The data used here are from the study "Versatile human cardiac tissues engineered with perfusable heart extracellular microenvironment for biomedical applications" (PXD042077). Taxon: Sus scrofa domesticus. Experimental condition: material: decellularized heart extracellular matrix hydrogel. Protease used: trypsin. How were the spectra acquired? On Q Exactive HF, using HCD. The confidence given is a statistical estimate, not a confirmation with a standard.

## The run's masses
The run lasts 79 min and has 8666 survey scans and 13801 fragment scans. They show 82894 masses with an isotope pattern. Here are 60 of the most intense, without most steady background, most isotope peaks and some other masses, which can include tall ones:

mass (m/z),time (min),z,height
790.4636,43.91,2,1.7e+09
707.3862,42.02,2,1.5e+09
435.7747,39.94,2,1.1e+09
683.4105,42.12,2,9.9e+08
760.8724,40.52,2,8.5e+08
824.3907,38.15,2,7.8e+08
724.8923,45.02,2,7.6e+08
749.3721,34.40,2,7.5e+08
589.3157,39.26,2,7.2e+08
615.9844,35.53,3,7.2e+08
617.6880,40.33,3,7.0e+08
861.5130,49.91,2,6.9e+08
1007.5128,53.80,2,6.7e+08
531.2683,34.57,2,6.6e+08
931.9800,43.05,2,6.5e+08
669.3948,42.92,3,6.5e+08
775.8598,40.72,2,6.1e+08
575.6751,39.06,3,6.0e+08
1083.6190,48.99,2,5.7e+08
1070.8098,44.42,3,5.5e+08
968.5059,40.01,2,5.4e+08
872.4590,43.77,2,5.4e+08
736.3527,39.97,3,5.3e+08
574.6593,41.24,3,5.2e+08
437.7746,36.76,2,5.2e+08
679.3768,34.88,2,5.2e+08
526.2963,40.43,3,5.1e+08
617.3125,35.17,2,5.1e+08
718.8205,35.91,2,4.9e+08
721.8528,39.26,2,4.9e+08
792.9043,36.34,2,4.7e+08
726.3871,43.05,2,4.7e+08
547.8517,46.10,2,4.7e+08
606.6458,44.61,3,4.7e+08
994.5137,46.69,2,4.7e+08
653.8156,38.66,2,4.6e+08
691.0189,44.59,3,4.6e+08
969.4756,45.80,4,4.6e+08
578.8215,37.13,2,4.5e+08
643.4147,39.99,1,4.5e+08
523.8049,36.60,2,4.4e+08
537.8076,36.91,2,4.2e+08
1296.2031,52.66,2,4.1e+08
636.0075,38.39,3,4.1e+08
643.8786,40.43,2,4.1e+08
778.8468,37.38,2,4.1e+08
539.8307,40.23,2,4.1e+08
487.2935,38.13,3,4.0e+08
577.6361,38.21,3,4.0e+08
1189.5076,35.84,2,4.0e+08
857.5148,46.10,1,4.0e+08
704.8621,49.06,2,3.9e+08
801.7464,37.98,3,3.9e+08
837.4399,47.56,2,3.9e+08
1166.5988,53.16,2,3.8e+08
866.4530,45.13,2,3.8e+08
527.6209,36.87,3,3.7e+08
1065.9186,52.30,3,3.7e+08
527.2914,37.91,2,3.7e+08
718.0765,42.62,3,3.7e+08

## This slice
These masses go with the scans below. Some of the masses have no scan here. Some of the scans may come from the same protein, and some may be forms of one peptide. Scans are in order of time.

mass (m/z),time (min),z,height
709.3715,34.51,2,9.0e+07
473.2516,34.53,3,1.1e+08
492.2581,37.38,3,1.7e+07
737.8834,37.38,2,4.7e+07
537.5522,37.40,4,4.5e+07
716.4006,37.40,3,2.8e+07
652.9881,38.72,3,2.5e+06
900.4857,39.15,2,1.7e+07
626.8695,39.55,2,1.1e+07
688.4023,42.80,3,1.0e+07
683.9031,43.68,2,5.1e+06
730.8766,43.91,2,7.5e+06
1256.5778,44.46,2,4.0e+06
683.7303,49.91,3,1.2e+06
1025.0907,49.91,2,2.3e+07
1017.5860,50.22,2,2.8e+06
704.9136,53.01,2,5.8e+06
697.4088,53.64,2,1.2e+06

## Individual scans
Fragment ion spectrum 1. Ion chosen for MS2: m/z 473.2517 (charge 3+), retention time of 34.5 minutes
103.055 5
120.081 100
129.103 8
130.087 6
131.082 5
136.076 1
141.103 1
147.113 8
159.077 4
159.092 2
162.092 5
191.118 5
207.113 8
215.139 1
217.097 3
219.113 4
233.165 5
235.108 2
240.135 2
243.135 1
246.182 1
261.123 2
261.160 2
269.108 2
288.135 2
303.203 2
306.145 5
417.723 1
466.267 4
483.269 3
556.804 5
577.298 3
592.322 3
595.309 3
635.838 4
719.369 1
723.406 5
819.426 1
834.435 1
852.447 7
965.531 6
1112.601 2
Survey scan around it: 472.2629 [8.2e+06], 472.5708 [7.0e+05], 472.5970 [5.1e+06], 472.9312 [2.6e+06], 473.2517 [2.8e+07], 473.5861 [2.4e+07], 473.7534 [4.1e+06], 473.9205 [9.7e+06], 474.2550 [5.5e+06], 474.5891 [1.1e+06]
Peak labels: F immonium (120.081), y1-H2O (129.103), y1-NH3 (130.087), int. SA-CO (131.082), Y immonium (136.076), y1 (147.113), int. SA (159.077), int. AF-CO (191.118), a2 (207.113), int. LE-CO (215.139), b2-H2O (217.097), int. AF (219.113), int. FL-CO (233.165), b2 (235.108), int. LE (243.135), y2 (246.182), int. FL (261.160), b3-H2O (288.135), y3 (303.203), b3 (306.145), y7-H2O 2+ (417.723), y4 (466.267), y8 2+ (483.269), y9 2+ (556.804), y5-H2O (577.298), y10 2+ (592.322), y5 (595.309), y11 2+ (635.838), y6 (723.406), y7-H2O (834.435), y7 (852.447), y8 (965.531), y9 (1112.601)
ID: FSAFLEKEYGVK, 99%
From: Alpha-1,4 glucan phosphorylase (A0A4X1V5I1)

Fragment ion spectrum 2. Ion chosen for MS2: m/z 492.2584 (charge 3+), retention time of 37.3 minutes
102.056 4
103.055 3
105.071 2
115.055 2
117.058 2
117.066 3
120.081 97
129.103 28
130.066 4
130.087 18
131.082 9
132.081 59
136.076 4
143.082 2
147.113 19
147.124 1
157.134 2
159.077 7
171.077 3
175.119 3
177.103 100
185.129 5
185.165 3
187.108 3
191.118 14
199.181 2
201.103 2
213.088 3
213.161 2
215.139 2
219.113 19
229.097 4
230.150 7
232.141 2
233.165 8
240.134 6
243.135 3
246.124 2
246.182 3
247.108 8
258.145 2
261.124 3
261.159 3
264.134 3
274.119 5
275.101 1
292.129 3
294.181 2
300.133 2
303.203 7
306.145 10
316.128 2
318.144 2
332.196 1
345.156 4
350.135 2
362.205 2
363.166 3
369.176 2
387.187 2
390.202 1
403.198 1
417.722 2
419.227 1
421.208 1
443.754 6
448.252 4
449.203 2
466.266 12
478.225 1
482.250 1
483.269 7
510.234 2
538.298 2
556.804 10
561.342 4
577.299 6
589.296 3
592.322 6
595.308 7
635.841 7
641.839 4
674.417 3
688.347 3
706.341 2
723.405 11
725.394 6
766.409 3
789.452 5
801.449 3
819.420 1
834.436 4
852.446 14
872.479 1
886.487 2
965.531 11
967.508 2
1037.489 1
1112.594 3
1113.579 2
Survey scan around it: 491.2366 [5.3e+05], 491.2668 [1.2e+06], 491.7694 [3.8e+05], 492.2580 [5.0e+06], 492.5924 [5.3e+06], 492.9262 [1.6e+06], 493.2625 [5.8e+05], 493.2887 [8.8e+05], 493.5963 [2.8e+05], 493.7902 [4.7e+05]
Relative to scan 1, the neutral mass is about 57.02 Da heavier. The peaks in common include that scan's y6, y7, y8, y8 2+, y9, y9 2+, y10 2+ and y11 2+. Moved by the same mass: that scan's b2 to 292.129, b3 to 363.166.
Peak labels: E immonium (102.056), F immonium (120.081), y1-H2O (129.103), y1-NH3 (130.087), int. SA-CO (131.082), Y immonium (136.076), y1 (147.113), int. SA (159.077), a1 (177.103), int. AF-CO (191.118), int. LE-CO (215.139), int. AF (219.113), int. EK-CO (230.150), int. FL-CO (233.165), int. EK-H2O (240.134), int. LE (243.135), y2 (246.182), int. EK (258.145), int. FL (261.159), a2 (264.134), b2-H2O (274.119), b2 (292.129), y3 (303.203), int. SAF (306.145), int. AFL (332.196), b3-H2O (345.156), int. EYG (350.135), y6 2+ (362.205), b3 (363.166), int. EKE-H2O (369.176), int. EKE (387.187), int. FLE (390.202), int. KEY-H2O (403.198), y7-H2O 2+ (417.722), int. SAFL (419.227), int. KEY (421.208), y4-H2O (448.252), int. EYGV (449.203), y4 (466.266), y8 2+ (483.269), b4 (510.234), y9 2+ (556.804), y5-H2O (577.299), y10 2+ (592.322), y5 (595.308), y11 2+ (635.841), y6 (723.405), y7-H2O (834.436), y7 (852.446), y8 (965.531), y9 (1112.594)
ID: (+57.02)-FSAFLEKEYGVK, 90%
From: Alpha-1,4 glucan phosphorylase (A0A4X1V5I1)

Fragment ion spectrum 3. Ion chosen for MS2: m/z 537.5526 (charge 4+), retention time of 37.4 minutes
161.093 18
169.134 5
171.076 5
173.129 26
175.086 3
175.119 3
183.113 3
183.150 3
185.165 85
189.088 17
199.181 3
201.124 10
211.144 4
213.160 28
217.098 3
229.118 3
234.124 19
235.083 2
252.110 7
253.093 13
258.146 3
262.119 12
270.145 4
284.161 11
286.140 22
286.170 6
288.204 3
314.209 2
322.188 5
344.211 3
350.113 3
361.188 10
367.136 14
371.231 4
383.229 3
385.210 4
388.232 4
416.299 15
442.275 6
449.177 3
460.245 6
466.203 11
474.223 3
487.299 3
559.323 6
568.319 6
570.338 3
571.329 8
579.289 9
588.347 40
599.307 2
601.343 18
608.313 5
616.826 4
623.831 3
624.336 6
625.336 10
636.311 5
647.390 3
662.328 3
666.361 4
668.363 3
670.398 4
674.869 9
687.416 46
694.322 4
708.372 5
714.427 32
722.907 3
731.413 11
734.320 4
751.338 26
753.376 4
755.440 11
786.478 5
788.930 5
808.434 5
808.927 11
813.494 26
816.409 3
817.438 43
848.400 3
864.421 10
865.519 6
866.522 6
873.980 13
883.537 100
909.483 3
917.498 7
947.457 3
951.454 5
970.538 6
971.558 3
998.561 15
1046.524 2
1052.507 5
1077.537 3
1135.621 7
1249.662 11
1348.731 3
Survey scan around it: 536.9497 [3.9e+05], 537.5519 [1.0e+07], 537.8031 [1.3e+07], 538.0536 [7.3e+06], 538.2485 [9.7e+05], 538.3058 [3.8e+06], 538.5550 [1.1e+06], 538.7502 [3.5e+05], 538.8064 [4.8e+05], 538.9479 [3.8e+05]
Peak labels: int. TS-CO (161.093), int. TS-H2O (171.076), int. VT-CO (173.129), int. VT-H2O (183.113), a2 (185.165), int. TS (189.088), int. VT (201.124), b2 (213.160), int. DI (229.118), int. NH (252.110), int. HD (253.093), int. SIG (258.146), int. IGD (286.140), b3 (314.209), y6 2+ (344.211), int. NHD (367.136), b4-H2O (383.229), int. GDIV (385.210), y3 (416.299), y8 2+ (442.275), int. VNHD (466.203), y10 2+ (568.319), y5-H2O (570.338), y5-NH3 (571.329), y5 (588.347), y11-NH3 2+ (616.826), b12-H2O 2+ (623.831), y11 2+ (625.336), y12-NH3 2+ (666.361), b7-H2O (668.363), y6-NH3 (670.398), y12 2+ (674.869), y6 (687.416), y13-NH3 2+ (722.907), y13 2+ (731.413), y7 (786.478), y14 2+ (788.930), y15-H2O 2+ (808.434), b16 2+ (808.927), y15 2+ (817.438), y8-H2O (865.519), y8-NH3 (866.522), y16 2+ (873.980), y8 (883.537), y17 2+ (917.498), y9 (998.561), y10 (1135.621), y11 (1249.662), y12 (1348.731)
ID: LVTSIGDIVNHDPVVGDRLK, 99%
From: Alpha-1,4 glucan phosphorylase (A0A4X1V5I1)
Probable second peptide in the scan: NFVINVVNR (2+), giving y1 (175.119), b2 (262.119), b3 (361.188), y3 (388.232), y4 (487.299), y5 (601.343), y6 (714.427), y7 (813.494)

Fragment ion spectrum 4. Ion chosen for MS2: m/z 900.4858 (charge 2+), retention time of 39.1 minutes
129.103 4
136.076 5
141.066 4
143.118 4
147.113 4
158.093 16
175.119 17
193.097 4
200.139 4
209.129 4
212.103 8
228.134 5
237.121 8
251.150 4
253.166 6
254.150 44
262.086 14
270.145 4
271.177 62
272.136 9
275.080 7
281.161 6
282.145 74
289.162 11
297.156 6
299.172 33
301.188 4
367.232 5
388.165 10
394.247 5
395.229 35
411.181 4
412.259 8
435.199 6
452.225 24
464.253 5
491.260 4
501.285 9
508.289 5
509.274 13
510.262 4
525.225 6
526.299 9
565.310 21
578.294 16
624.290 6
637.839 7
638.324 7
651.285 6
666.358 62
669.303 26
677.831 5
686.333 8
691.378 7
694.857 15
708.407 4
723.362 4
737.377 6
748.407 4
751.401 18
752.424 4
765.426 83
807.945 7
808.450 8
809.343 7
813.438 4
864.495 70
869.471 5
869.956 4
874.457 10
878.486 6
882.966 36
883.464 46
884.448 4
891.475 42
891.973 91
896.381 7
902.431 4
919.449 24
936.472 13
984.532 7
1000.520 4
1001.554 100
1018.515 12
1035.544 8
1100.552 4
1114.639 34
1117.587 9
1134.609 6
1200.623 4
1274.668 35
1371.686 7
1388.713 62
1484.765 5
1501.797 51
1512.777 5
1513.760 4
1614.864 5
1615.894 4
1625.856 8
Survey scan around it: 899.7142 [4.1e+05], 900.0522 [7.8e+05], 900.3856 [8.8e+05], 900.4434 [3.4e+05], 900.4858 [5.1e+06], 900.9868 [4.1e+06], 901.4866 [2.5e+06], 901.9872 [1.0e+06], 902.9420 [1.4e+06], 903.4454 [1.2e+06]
Peak labels: no ion series assigned
ID: not identified

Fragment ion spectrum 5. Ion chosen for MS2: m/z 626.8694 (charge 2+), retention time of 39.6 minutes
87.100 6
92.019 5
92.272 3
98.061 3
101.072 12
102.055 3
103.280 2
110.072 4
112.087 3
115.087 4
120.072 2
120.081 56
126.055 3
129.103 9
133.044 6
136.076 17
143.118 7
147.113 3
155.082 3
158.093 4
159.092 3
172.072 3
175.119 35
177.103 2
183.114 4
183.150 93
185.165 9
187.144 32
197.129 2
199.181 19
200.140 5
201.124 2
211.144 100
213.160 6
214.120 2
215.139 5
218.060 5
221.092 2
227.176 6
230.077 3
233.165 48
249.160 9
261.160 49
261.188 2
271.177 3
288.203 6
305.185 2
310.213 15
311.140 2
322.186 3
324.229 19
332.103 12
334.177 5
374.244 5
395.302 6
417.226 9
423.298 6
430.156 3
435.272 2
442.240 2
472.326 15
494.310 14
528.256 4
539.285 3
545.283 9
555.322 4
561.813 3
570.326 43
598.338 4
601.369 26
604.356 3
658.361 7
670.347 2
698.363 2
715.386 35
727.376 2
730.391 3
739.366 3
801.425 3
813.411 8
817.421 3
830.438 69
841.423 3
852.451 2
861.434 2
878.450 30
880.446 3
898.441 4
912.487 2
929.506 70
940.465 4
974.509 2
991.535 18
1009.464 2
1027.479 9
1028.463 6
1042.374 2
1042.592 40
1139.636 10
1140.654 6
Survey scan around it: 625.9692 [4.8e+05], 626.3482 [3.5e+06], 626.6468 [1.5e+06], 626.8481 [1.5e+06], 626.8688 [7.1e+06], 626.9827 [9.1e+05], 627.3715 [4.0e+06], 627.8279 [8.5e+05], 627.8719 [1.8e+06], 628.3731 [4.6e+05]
Peak labels: E immonium (102.055), R-NH3 immonium (112.087), y1-NH3 (158.093), y1 (175.119), a2 (183.150), int. LV-CO (185.165), int. LI-CO (199.181), b2 (211.144), int. LV (213.160), int. VN (214.120), int. LI (227.176), int. ND (230.077), y2-NH3 (271.177), y2 (288.203), int. PLV (310.213), b3 (324.229), a4 (395.302), b4 (423.298), int. NDEA (430.156), y4 (472.326), int. PLVND (539.285), y10-NH3 2+ (561.813), y10 2+ (570.326), y5 (601.369), y7-NH3 (813.411), y7 (830.438), b8 (852.451), y8-NH3 (912.487), y8 (929.506), y9 (1042.592), y10 (1139.636)
ID: LPLVNDEALIR, 99%
From: Alpha-1,4 glucan phosphorylase (A0A4X1V5I1)

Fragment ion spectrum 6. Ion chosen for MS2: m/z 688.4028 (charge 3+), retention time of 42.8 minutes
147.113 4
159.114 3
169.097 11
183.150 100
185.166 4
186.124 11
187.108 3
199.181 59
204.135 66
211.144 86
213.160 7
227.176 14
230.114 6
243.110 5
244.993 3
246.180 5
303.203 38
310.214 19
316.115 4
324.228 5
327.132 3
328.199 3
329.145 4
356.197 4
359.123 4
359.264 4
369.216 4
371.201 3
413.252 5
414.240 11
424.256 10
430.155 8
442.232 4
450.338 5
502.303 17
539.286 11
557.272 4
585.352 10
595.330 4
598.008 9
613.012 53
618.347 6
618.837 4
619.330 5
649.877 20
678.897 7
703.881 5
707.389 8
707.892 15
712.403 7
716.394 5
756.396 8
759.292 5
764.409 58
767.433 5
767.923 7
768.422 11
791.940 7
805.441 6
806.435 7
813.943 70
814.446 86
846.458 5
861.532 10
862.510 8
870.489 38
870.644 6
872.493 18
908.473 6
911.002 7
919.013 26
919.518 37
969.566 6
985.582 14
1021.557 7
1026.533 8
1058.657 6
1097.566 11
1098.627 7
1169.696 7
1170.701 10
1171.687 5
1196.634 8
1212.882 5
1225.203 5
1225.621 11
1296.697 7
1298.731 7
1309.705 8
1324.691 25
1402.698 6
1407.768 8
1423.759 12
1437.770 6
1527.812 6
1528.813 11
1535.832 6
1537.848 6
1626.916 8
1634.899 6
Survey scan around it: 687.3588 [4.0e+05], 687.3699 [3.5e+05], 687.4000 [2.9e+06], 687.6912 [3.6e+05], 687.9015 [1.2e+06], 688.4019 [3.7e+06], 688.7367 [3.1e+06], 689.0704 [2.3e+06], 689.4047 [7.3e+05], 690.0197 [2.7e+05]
Peak labels: y1-H2O (186.124), y1-NH3 (187.108), a2 (199.181), y1 (204.135), b2 (227.176), y2 (303.203), int. PLV (310.214), int. DEA (316.115), b3 (324.228), int. VND (329.145), int. RDV (371.201), y3-H2O (413.252), y3-NH3 (414.240), int. PLVN (424.256), int. NDEA (430.155), int. LVND (442.232), y4 (502.303), int. PLVND (539.286), y10 2+ (585.352), y16 3+ (613.012), y11 2+ (649.877), y12 2+ (707.389), y6 (716.394), y13 2+ (764.409), y14-NH3 2+ (805.441), y14 2+ (813.943), y14 2+ isotope (814.446), y15 2+ (870.489), y7 (872.493), y16 2+ (919.013), y16 2+ isotope (919.518), y8 (985.582), y10 (1169.696), y10 isotope (1170.701), y11 (1298.731), y13 (1527.812), y13 isotope (1528.813)
ID: LLPLVNDEALIRDVAQVK(+57.02), 75% or anything else, 25%
From: Alpha-1,4 glucan phosphorylase (A0A4X1V5I1), if the peptide is right

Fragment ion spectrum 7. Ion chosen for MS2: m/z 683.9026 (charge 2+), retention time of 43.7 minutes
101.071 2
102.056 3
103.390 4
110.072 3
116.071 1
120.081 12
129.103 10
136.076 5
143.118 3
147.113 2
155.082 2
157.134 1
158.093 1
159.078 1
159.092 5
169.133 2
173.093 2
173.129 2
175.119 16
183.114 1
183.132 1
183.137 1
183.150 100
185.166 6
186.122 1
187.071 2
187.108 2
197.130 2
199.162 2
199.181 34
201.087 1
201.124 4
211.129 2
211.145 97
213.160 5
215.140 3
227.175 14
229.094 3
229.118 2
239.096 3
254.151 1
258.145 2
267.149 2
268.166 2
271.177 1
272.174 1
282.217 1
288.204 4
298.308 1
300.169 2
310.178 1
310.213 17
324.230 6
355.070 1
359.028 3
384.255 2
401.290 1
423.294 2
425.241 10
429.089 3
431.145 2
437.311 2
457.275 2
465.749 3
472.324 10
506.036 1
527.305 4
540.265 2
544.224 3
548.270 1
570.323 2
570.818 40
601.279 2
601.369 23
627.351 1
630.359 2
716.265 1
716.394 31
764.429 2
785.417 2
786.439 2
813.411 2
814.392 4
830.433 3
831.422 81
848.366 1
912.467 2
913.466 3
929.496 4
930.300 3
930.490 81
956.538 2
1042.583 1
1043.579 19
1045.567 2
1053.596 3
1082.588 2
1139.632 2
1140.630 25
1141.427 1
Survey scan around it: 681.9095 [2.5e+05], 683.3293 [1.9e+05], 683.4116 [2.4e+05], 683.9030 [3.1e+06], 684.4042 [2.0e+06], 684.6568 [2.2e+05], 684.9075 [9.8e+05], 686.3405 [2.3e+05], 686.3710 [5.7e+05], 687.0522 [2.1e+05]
Relative to scan 5, this peptide measures about 114.07 Da heavier. Shared peaks include that scan's y1, y2, y4 and y5. Shifted by that mass: scan 5's y8 to 1043.579 (y9 here).
Peak labels: E immonium (102.056), y1-NH3 (158.093), int. EA-CO (173.093), y1 (175.119), int. LP-CO (183.150), int. LV-CO (185.166), a2 (199.181), int. EA (201.087), int. LP (211.145), int. LV (213.160), b2 (227.175), y2-NH3 (271.177), y2 (288.204), int. PLV (310.213), b3 (324.230), y3 (401.290), int. LPLV (423.294), int. PLVN(+0.98) (425.241), int. N(+0.98)DEA (431.145), b4 (437.311), y8 2+ (465.749), y4 (472.324), int. PLVN(+0.98)D (540.265), y10 2+ (570.818), y5 (601.369), y6 (716.394), y7-H2O (813.411), y7-NH3 (814.392), y7 (831.422), y8-NH3 (913.466), y8 (930.490), y9 (1043.579), y10 (1140.630)
ID: LLPLVN(+0.98)DEALIR, 99%
From: Alpha-1,4 glucan phosphorylase (A0A4X1V5I1)

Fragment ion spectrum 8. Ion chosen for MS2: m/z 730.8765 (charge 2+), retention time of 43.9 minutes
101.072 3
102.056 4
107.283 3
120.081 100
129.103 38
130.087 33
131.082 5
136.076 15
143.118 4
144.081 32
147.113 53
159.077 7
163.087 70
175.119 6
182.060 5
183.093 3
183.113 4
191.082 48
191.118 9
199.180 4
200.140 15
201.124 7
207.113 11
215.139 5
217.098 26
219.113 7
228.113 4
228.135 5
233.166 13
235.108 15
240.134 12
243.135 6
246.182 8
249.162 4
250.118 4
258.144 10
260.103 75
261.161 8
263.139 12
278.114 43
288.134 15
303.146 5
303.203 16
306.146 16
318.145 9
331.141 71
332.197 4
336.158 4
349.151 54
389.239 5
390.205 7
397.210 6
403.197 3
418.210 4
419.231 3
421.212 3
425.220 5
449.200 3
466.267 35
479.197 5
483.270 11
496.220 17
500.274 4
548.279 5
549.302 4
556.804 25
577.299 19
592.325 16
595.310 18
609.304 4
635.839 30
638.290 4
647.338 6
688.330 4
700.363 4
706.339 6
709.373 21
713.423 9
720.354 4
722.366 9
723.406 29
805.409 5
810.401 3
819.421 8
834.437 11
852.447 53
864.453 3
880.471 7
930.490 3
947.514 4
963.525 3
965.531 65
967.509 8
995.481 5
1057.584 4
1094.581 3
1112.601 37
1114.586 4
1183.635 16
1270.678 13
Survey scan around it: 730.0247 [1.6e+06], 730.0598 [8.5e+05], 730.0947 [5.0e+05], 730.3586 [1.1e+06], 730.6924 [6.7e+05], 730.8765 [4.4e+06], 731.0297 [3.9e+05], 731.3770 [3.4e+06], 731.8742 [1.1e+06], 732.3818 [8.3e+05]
Compared with scan 2, this peptide measures about 14.01 Da lighter. The peaks in common include that scan's y6, y7, y8, y8 2+, y9, y9 2+, y10 2+ and y11 2+. Shifted by that mass: scan 2's b2 to 278.114, b3 to 349.151, b4 to 496.220.
Peak labels: E immonium (102.056), F immonium (120.081), y1-H2O (129.103), y1-NH3 (130.087), int. SA-CO (131.082), Y immonium (136.076), y1 (147.113), int. SA (159.077), a1 (163.087), b1 (191.082), int. AF-CO (191.118), int. LE-CO (215.139), int. AF (219.113), int. FL-CO (233.166), int. EK-H2O (240.134), int. LE (243.135), y2 (246.182), a2 (250.118), int. EK (258.144), b2-H2O (260.103), int. FL (261.161), b2 (278.114), int. SAF-H2O (288.134), y3 (303.203), int. SAF (306.146), b3-H2O (331.141), int. AFL (332.197), b3 (349.151), int. FLE (390.205), int. KEY-H2O (403.197), y7-NH3 2+ (418.210), int. SAFL (419.231), int. KEY (421.212), y4 (466.267), y8 2+ (483.270), b4 (496.220), int. LEKE (500.274), y9 2+ (556.804), y5-H2O (577.299), y10 2+ (592.325), y5 (595.310), b5 (609.304), y11 2+ (635.839), precursor-NH3 2+ (722.366), y6 (723.406), y7-H2O (834.437), y7 (852.447), y8-H2O (947.514), y8 (965.531), b8 (995.481), y9-H2O (1094.581), y9 (1112.601), y10 (1183.635), y11 (1270.678)
ID: (+43.01)-FSAFLEKEYGVK, 90%
From: Alpha-1,4 glucan phosphorylase (A0A4X1V5I1)

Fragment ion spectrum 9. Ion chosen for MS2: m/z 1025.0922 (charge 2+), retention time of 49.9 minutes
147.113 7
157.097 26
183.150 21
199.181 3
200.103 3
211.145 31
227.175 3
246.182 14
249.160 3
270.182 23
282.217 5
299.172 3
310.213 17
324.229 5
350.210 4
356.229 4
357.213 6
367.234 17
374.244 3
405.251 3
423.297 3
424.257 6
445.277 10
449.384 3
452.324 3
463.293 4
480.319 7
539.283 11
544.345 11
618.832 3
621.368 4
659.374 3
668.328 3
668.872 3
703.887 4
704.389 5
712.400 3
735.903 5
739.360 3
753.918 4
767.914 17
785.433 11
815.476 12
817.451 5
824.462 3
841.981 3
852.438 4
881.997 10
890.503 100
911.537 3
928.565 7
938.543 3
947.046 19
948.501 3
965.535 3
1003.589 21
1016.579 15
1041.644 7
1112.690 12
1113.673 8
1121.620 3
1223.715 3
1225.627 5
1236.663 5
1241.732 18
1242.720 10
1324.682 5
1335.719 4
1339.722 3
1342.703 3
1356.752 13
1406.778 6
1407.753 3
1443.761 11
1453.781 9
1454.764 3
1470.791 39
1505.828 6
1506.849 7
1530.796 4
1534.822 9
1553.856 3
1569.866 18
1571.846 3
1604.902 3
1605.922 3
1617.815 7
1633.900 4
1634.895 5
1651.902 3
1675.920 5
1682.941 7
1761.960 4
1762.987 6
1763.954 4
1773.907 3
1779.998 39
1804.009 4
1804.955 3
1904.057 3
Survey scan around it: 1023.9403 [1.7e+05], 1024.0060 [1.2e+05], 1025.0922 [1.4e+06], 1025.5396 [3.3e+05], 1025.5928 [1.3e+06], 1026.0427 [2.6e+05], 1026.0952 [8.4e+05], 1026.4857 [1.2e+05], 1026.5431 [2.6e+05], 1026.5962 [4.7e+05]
Peak labels: y1 (147.113), b1 (157.097), int. LP-CO (183.150), int. LI-CO (199.181), int. AQ (200.103), int. LP (211.145), int. LI (227.175), y2 (246.182), b2 (270.182), int. VAQ (299.172), int. PLV (310.213), int. LPL (324.229), y3-H2O (356.229), y3-NH3 (357.213), b3 (367.234), y3 (374.244), int. LPLV (423.297), int. PLVN (424.257), y4 (445.277), a4 (452.324), b4 (480.319), int. PLVND (539.283), y5 (544.345), y11 2+ (621.368), y6 (659.374), int. PLVNDE (668.328), y13 2+ (735.903), y14 2+ (785.433), y7 (815.476), y15 2+ (841.981), y16-NH3 2+ (881.997), y16 2+ (890.503), y8-NH3 (911.537), y8 (928.565), y17-NH3 2+ (938.543), y17 2+ (947.046), precursor-NH3 2+ (1016.579), y9 (1041.644), y10 (1112.690), b10 (1121.620), y11-H2O (1223.715), y11 (1241.732), y12-NH3 (1339.722), y12 (1356.752), y13-NH3 (1453.781), y13 (1470.791), b13 (1505.828), y14 (1569.866), b14 (1604.902), b15 (1675.920), y15 (1682.941), y16-NH3 (1762.987), y16 (1779.998), b16 (1804.009)
ID: (+43.01)-LLPLVNDEALIRDVAQVK, 85% or anything else, 15%
From: Alpha-1,4 glucan phosphorylase (A0A4X1V5I1)

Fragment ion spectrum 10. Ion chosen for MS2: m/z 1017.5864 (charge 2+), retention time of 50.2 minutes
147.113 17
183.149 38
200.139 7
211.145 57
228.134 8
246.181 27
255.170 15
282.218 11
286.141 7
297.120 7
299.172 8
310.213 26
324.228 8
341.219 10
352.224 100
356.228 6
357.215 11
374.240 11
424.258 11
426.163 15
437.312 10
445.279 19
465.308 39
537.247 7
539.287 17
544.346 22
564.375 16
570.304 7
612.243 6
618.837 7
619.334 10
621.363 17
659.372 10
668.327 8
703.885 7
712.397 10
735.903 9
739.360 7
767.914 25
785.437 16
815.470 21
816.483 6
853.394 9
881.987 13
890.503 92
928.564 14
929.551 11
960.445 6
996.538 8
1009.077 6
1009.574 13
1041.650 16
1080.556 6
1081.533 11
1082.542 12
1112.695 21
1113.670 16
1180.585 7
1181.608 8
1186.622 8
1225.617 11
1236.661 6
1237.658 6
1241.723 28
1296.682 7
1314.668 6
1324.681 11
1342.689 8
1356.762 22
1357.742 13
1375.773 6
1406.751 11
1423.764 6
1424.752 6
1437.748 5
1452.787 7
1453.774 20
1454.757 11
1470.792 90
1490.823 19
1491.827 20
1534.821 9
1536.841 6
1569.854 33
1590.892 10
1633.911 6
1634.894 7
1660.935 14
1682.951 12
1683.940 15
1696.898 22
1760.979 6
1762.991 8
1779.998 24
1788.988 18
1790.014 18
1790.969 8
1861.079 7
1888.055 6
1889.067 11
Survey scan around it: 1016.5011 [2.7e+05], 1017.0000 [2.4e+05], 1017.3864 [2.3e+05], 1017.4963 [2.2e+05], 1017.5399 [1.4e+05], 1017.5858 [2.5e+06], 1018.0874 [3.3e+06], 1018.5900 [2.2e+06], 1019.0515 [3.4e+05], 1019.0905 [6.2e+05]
Relative to scan 9, this peptide measures about 15.01 Da lighter. The peaks in common include that scan's y12, y13, y13 2+, y14, y14 2+, y15, y16 and y16 2+. Moved by the same mass: scan 9's b2 to 255.170, b3 to 352.224, b4 to 465.308, b13 to 1490.823, b15 to 1660.935.
Peak labels: y1 (147.113), int. LP-CO (183.149), int. QV-CO (200.139), int. LP (211.145), int. QV (228.134), y2 (246.181), b2 (255.170), int. DVA (286.141), int. VAQ (299.172), int. PLV (310.213), a3 (324.228), b3 (352.224), y3-H2O (356.228), y3-NH3 (357.215), y3 (374.240), int. PLVN (424.258), a4 (437.312), y4 (445.279), b4 (465.308), y5 (544.346), b5 (564.375), y11 2+ (621.363), y6 (659.372), int. PLVNDE (668.327), y13 2+ (735.903), y14 2+ (785.437), y7 (815.470), y16-NH3 2+ (881.987), y16 2+ (890.503), y8 (928.564), precursor-NH3 2+ (1009.077), precursor-NH3 2+ isotope (1009.574), y9 (1041.650), y11 (1241.723), y12 (1356.762), y13-H2O (1452.787), y13-NH3 (1453.774), y13 (1470.792), b13 (1490.823), b13 isotope (1491.827), y14 (1569.854), b15 (1660.935), y15 (1682.951), y16-NH3 (1762.991), y16 (1779.998), b16 (1788.988), b17 (1888.055), b17 isotope (1889.067)
ID: (+27.99)-LLPLVNDEALIRDVAQVK, 90%
From: Alpha-1,4 glucan phosphorylase (A0A4X1V5I1)

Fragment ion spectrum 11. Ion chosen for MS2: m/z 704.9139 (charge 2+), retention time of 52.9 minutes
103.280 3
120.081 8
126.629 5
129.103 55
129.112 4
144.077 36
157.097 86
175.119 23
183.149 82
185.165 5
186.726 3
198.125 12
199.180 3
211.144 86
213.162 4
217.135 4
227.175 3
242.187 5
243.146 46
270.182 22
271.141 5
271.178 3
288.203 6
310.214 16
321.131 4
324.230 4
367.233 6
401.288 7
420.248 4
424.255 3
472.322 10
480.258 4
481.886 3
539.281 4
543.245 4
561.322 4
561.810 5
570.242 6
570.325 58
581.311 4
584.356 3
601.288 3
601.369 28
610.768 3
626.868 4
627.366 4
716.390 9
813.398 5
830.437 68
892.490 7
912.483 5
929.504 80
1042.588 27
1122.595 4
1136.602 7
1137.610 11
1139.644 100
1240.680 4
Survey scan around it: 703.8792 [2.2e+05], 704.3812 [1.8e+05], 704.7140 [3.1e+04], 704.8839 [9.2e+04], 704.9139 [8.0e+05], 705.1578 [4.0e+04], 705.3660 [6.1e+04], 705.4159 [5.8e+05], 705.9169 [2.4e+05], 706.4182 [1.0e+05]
Relative to scan 9, the neutral mass is about 640.36 Da lighter. Recurring here: that scan's b1, b2 and b3. Shifted by that mass: that scan's y7 to 175.119 (y1 here), y8 to 288.203 (y2 here), y9 to 401.288 (y3 here), y10 to 472.322 (y4 here), y11 to 601.369 (y5 here).
Peak labels: a1 (129.103), R immonium (129.112), b1 (157.097), y1 (175.119), int. LP-CO (183.149), int. LV-CO (185.165), int. LI-CO (199.180), int. LP (211.144), int. LV (213.162), int. LI (227.175), a2 (242.187), b2 (270.182), y2-NH3 (271.178), y2 (288.203), int. PLV (310.214), int. LPL (324.230), b3 (367.233), y3 (401.288), int. PLVN (424.255), y4 (472.322), int. PLVND (539.281), y10-H2O 2+ (561.322), y10-NH3 2+ (561.810), y10 2+ (570.325), y5 (601.369), y11 2+ (626.868), y11 2+ isotope (627.366), y6 (716.390), y7 (830.437), y8-NH3 (912.483), y8 (929.504), y9 (1042.588), y10 (1139.644)
ID: (+43.01)-LLPLVNDEALIR, 85% or anything else, 15%
From: Alpha-1,4 glucan phosphorylase (A0A4X1V5I1)

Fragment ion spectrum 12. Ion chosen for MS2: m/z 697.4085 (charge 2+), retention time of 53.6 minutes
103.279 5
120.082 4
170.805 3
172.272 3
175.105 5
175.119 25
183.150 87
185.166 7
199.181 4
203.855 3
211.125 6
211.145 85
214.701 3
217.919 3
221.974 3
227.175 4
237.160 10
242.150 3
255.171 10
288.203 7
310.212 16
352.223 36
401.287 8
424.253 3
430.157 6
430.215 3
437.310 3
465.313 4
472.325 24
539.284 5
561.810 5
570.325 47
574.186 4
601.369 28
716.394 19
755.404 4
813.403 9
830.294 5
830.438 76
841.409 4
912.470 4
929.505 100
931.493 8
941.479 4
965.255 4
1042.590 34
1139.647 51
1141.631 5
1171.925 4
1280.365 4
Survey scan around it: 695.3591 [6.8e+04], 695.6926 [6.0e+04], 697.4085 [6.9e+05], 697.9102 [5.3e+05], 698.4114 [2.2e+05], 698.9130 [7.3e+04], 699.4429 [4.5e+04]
Relative to scan 10, the neutral mass is about 640.36 Da lighter. Recurring here: that scan's b2 and b3. Moved by the same mass: scan 10's y7 to 175.119 (y1 here), y8 to 288.203 (y2 here), y9 to 401.287 (y3 here), y11 to 601.369 (y5 here), y12 to 716.394 (y6 here).
Peak labels: y1 (175.119), int. LP-CO (183.150), int. LP (211.145), a2 (227.175), b2-H2O (237.160), b2 (255.171), y2 (288.203), int. PLV (310.212), b3 (352.223), y3 (401.287), int. PLVN (424.253), int. NDEA (430.157), y4 (472.325), int. PLVND (539.284), y10-NH3 2+ (561.810), y10 2+ (570.325), y5 (601.369), y6 (716.394), y7-NH3 (813.403), y7 (830.438), y8 (929.505), y9 (1042.590), y10 (1139.647)
ID: (+27.99)-LLPLVNDEALIR, 85% or anything else, 15%
From: Alpha-1,4 glucan phosphorylase (A0A4X1V5I1)

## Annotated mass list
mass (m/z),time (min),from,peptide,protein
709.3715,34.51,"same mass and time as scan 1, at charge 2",FSAFLEKEYGVK,"Alpha-1,4 glucan phosphorylase (A0A4X1V5I1)"
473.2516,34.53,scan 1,FSAFLEKEYGVK,"Alpha-1,4 glucan phosphorylase (A0A4X1V5I1)"
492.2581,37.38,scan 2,(+57.02)-FSAFLEKEYGVK,"Alpha-1,4 glucan phosphorylase (A0A4X1V5I1)"
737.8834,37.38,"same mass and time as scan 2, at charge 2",(+57.02)-FSAFLEKEYGVK,"Alpha-1,4 glucan phosphorylase (A0A4X1V5I1)"
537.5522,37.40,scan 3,LVTSIGDIVNHDPVVGDRLK,"Alpha-1,4 glucan phosphorylase (A0A4X1V5I1)"
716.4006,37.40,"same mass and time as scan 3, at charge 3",LVTSIGDIVNHDPVVGDRLK,"Alpha-1,4 glucan phosphorylase (A0A4X1V5I1)"
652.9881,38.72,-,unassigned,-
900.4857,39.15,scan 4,unassigned,-
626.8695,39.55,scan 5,LPLVNDEALIR,"Alpha-1,4 glucan phosphorylase (A0A4X1V5I1)"
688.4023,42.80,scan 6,LLPLVNDEALIRDVAQVK(+57.02) (uncertain),"Alpha-1,4 glucan phosphorylase (A0A4X1V5I1), if the peptide is right"
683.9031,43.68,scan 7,LLPLVN(+0.98)DEALIR,"Alpha-1,4 glucan phosphorylase (A0A4X1V5I1)"
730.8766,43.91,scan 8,(+43.01)-FSAFLEKEYGVK,"Alpha-1,4 glucan phosphorylase (A0A4X1V5I1)"
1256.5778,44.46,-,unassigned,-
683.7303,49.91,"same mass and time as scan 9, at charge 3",(+43.01)-LLPLVNDEALIRDVAQVK,"Alpha-1,4 glucan phosphorylase (A0A4X1V5I1)"
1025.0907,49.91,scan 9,(+43.01)-LLPLVNDEALIRDVAQVK,"Alpha-1,4 glucan phosphorylase (A0A4X1V5I1)"
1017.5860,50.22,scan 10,(+27.99)-LLPLVNDEALIRDVAQVK,"Alpha-1,4 glucan phosphorylase (A0A4X1V5I1)"
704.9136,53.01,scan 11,(+43.01)-LLPLVNDEALIR,"Alpha-1,4 glucan phosphorylase (A0A4X1V5I1)"
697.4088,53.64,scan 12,(+27.99)-LLPLVNDEALIR,"Alpha-1,4 glucan phosphorylase (A0A4X1V5I1)"

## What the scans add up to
- Scans 1, 2, 3, 5, 7, 8, 9, 10, 11 and 12: 5 peptides of Alpha-1,4 glucan phosphorylase (A0A4X1V5I1). These scans cover residues 522-539, 546-557 and 623-642 of its 843 residues. Scan 6 may belong here too.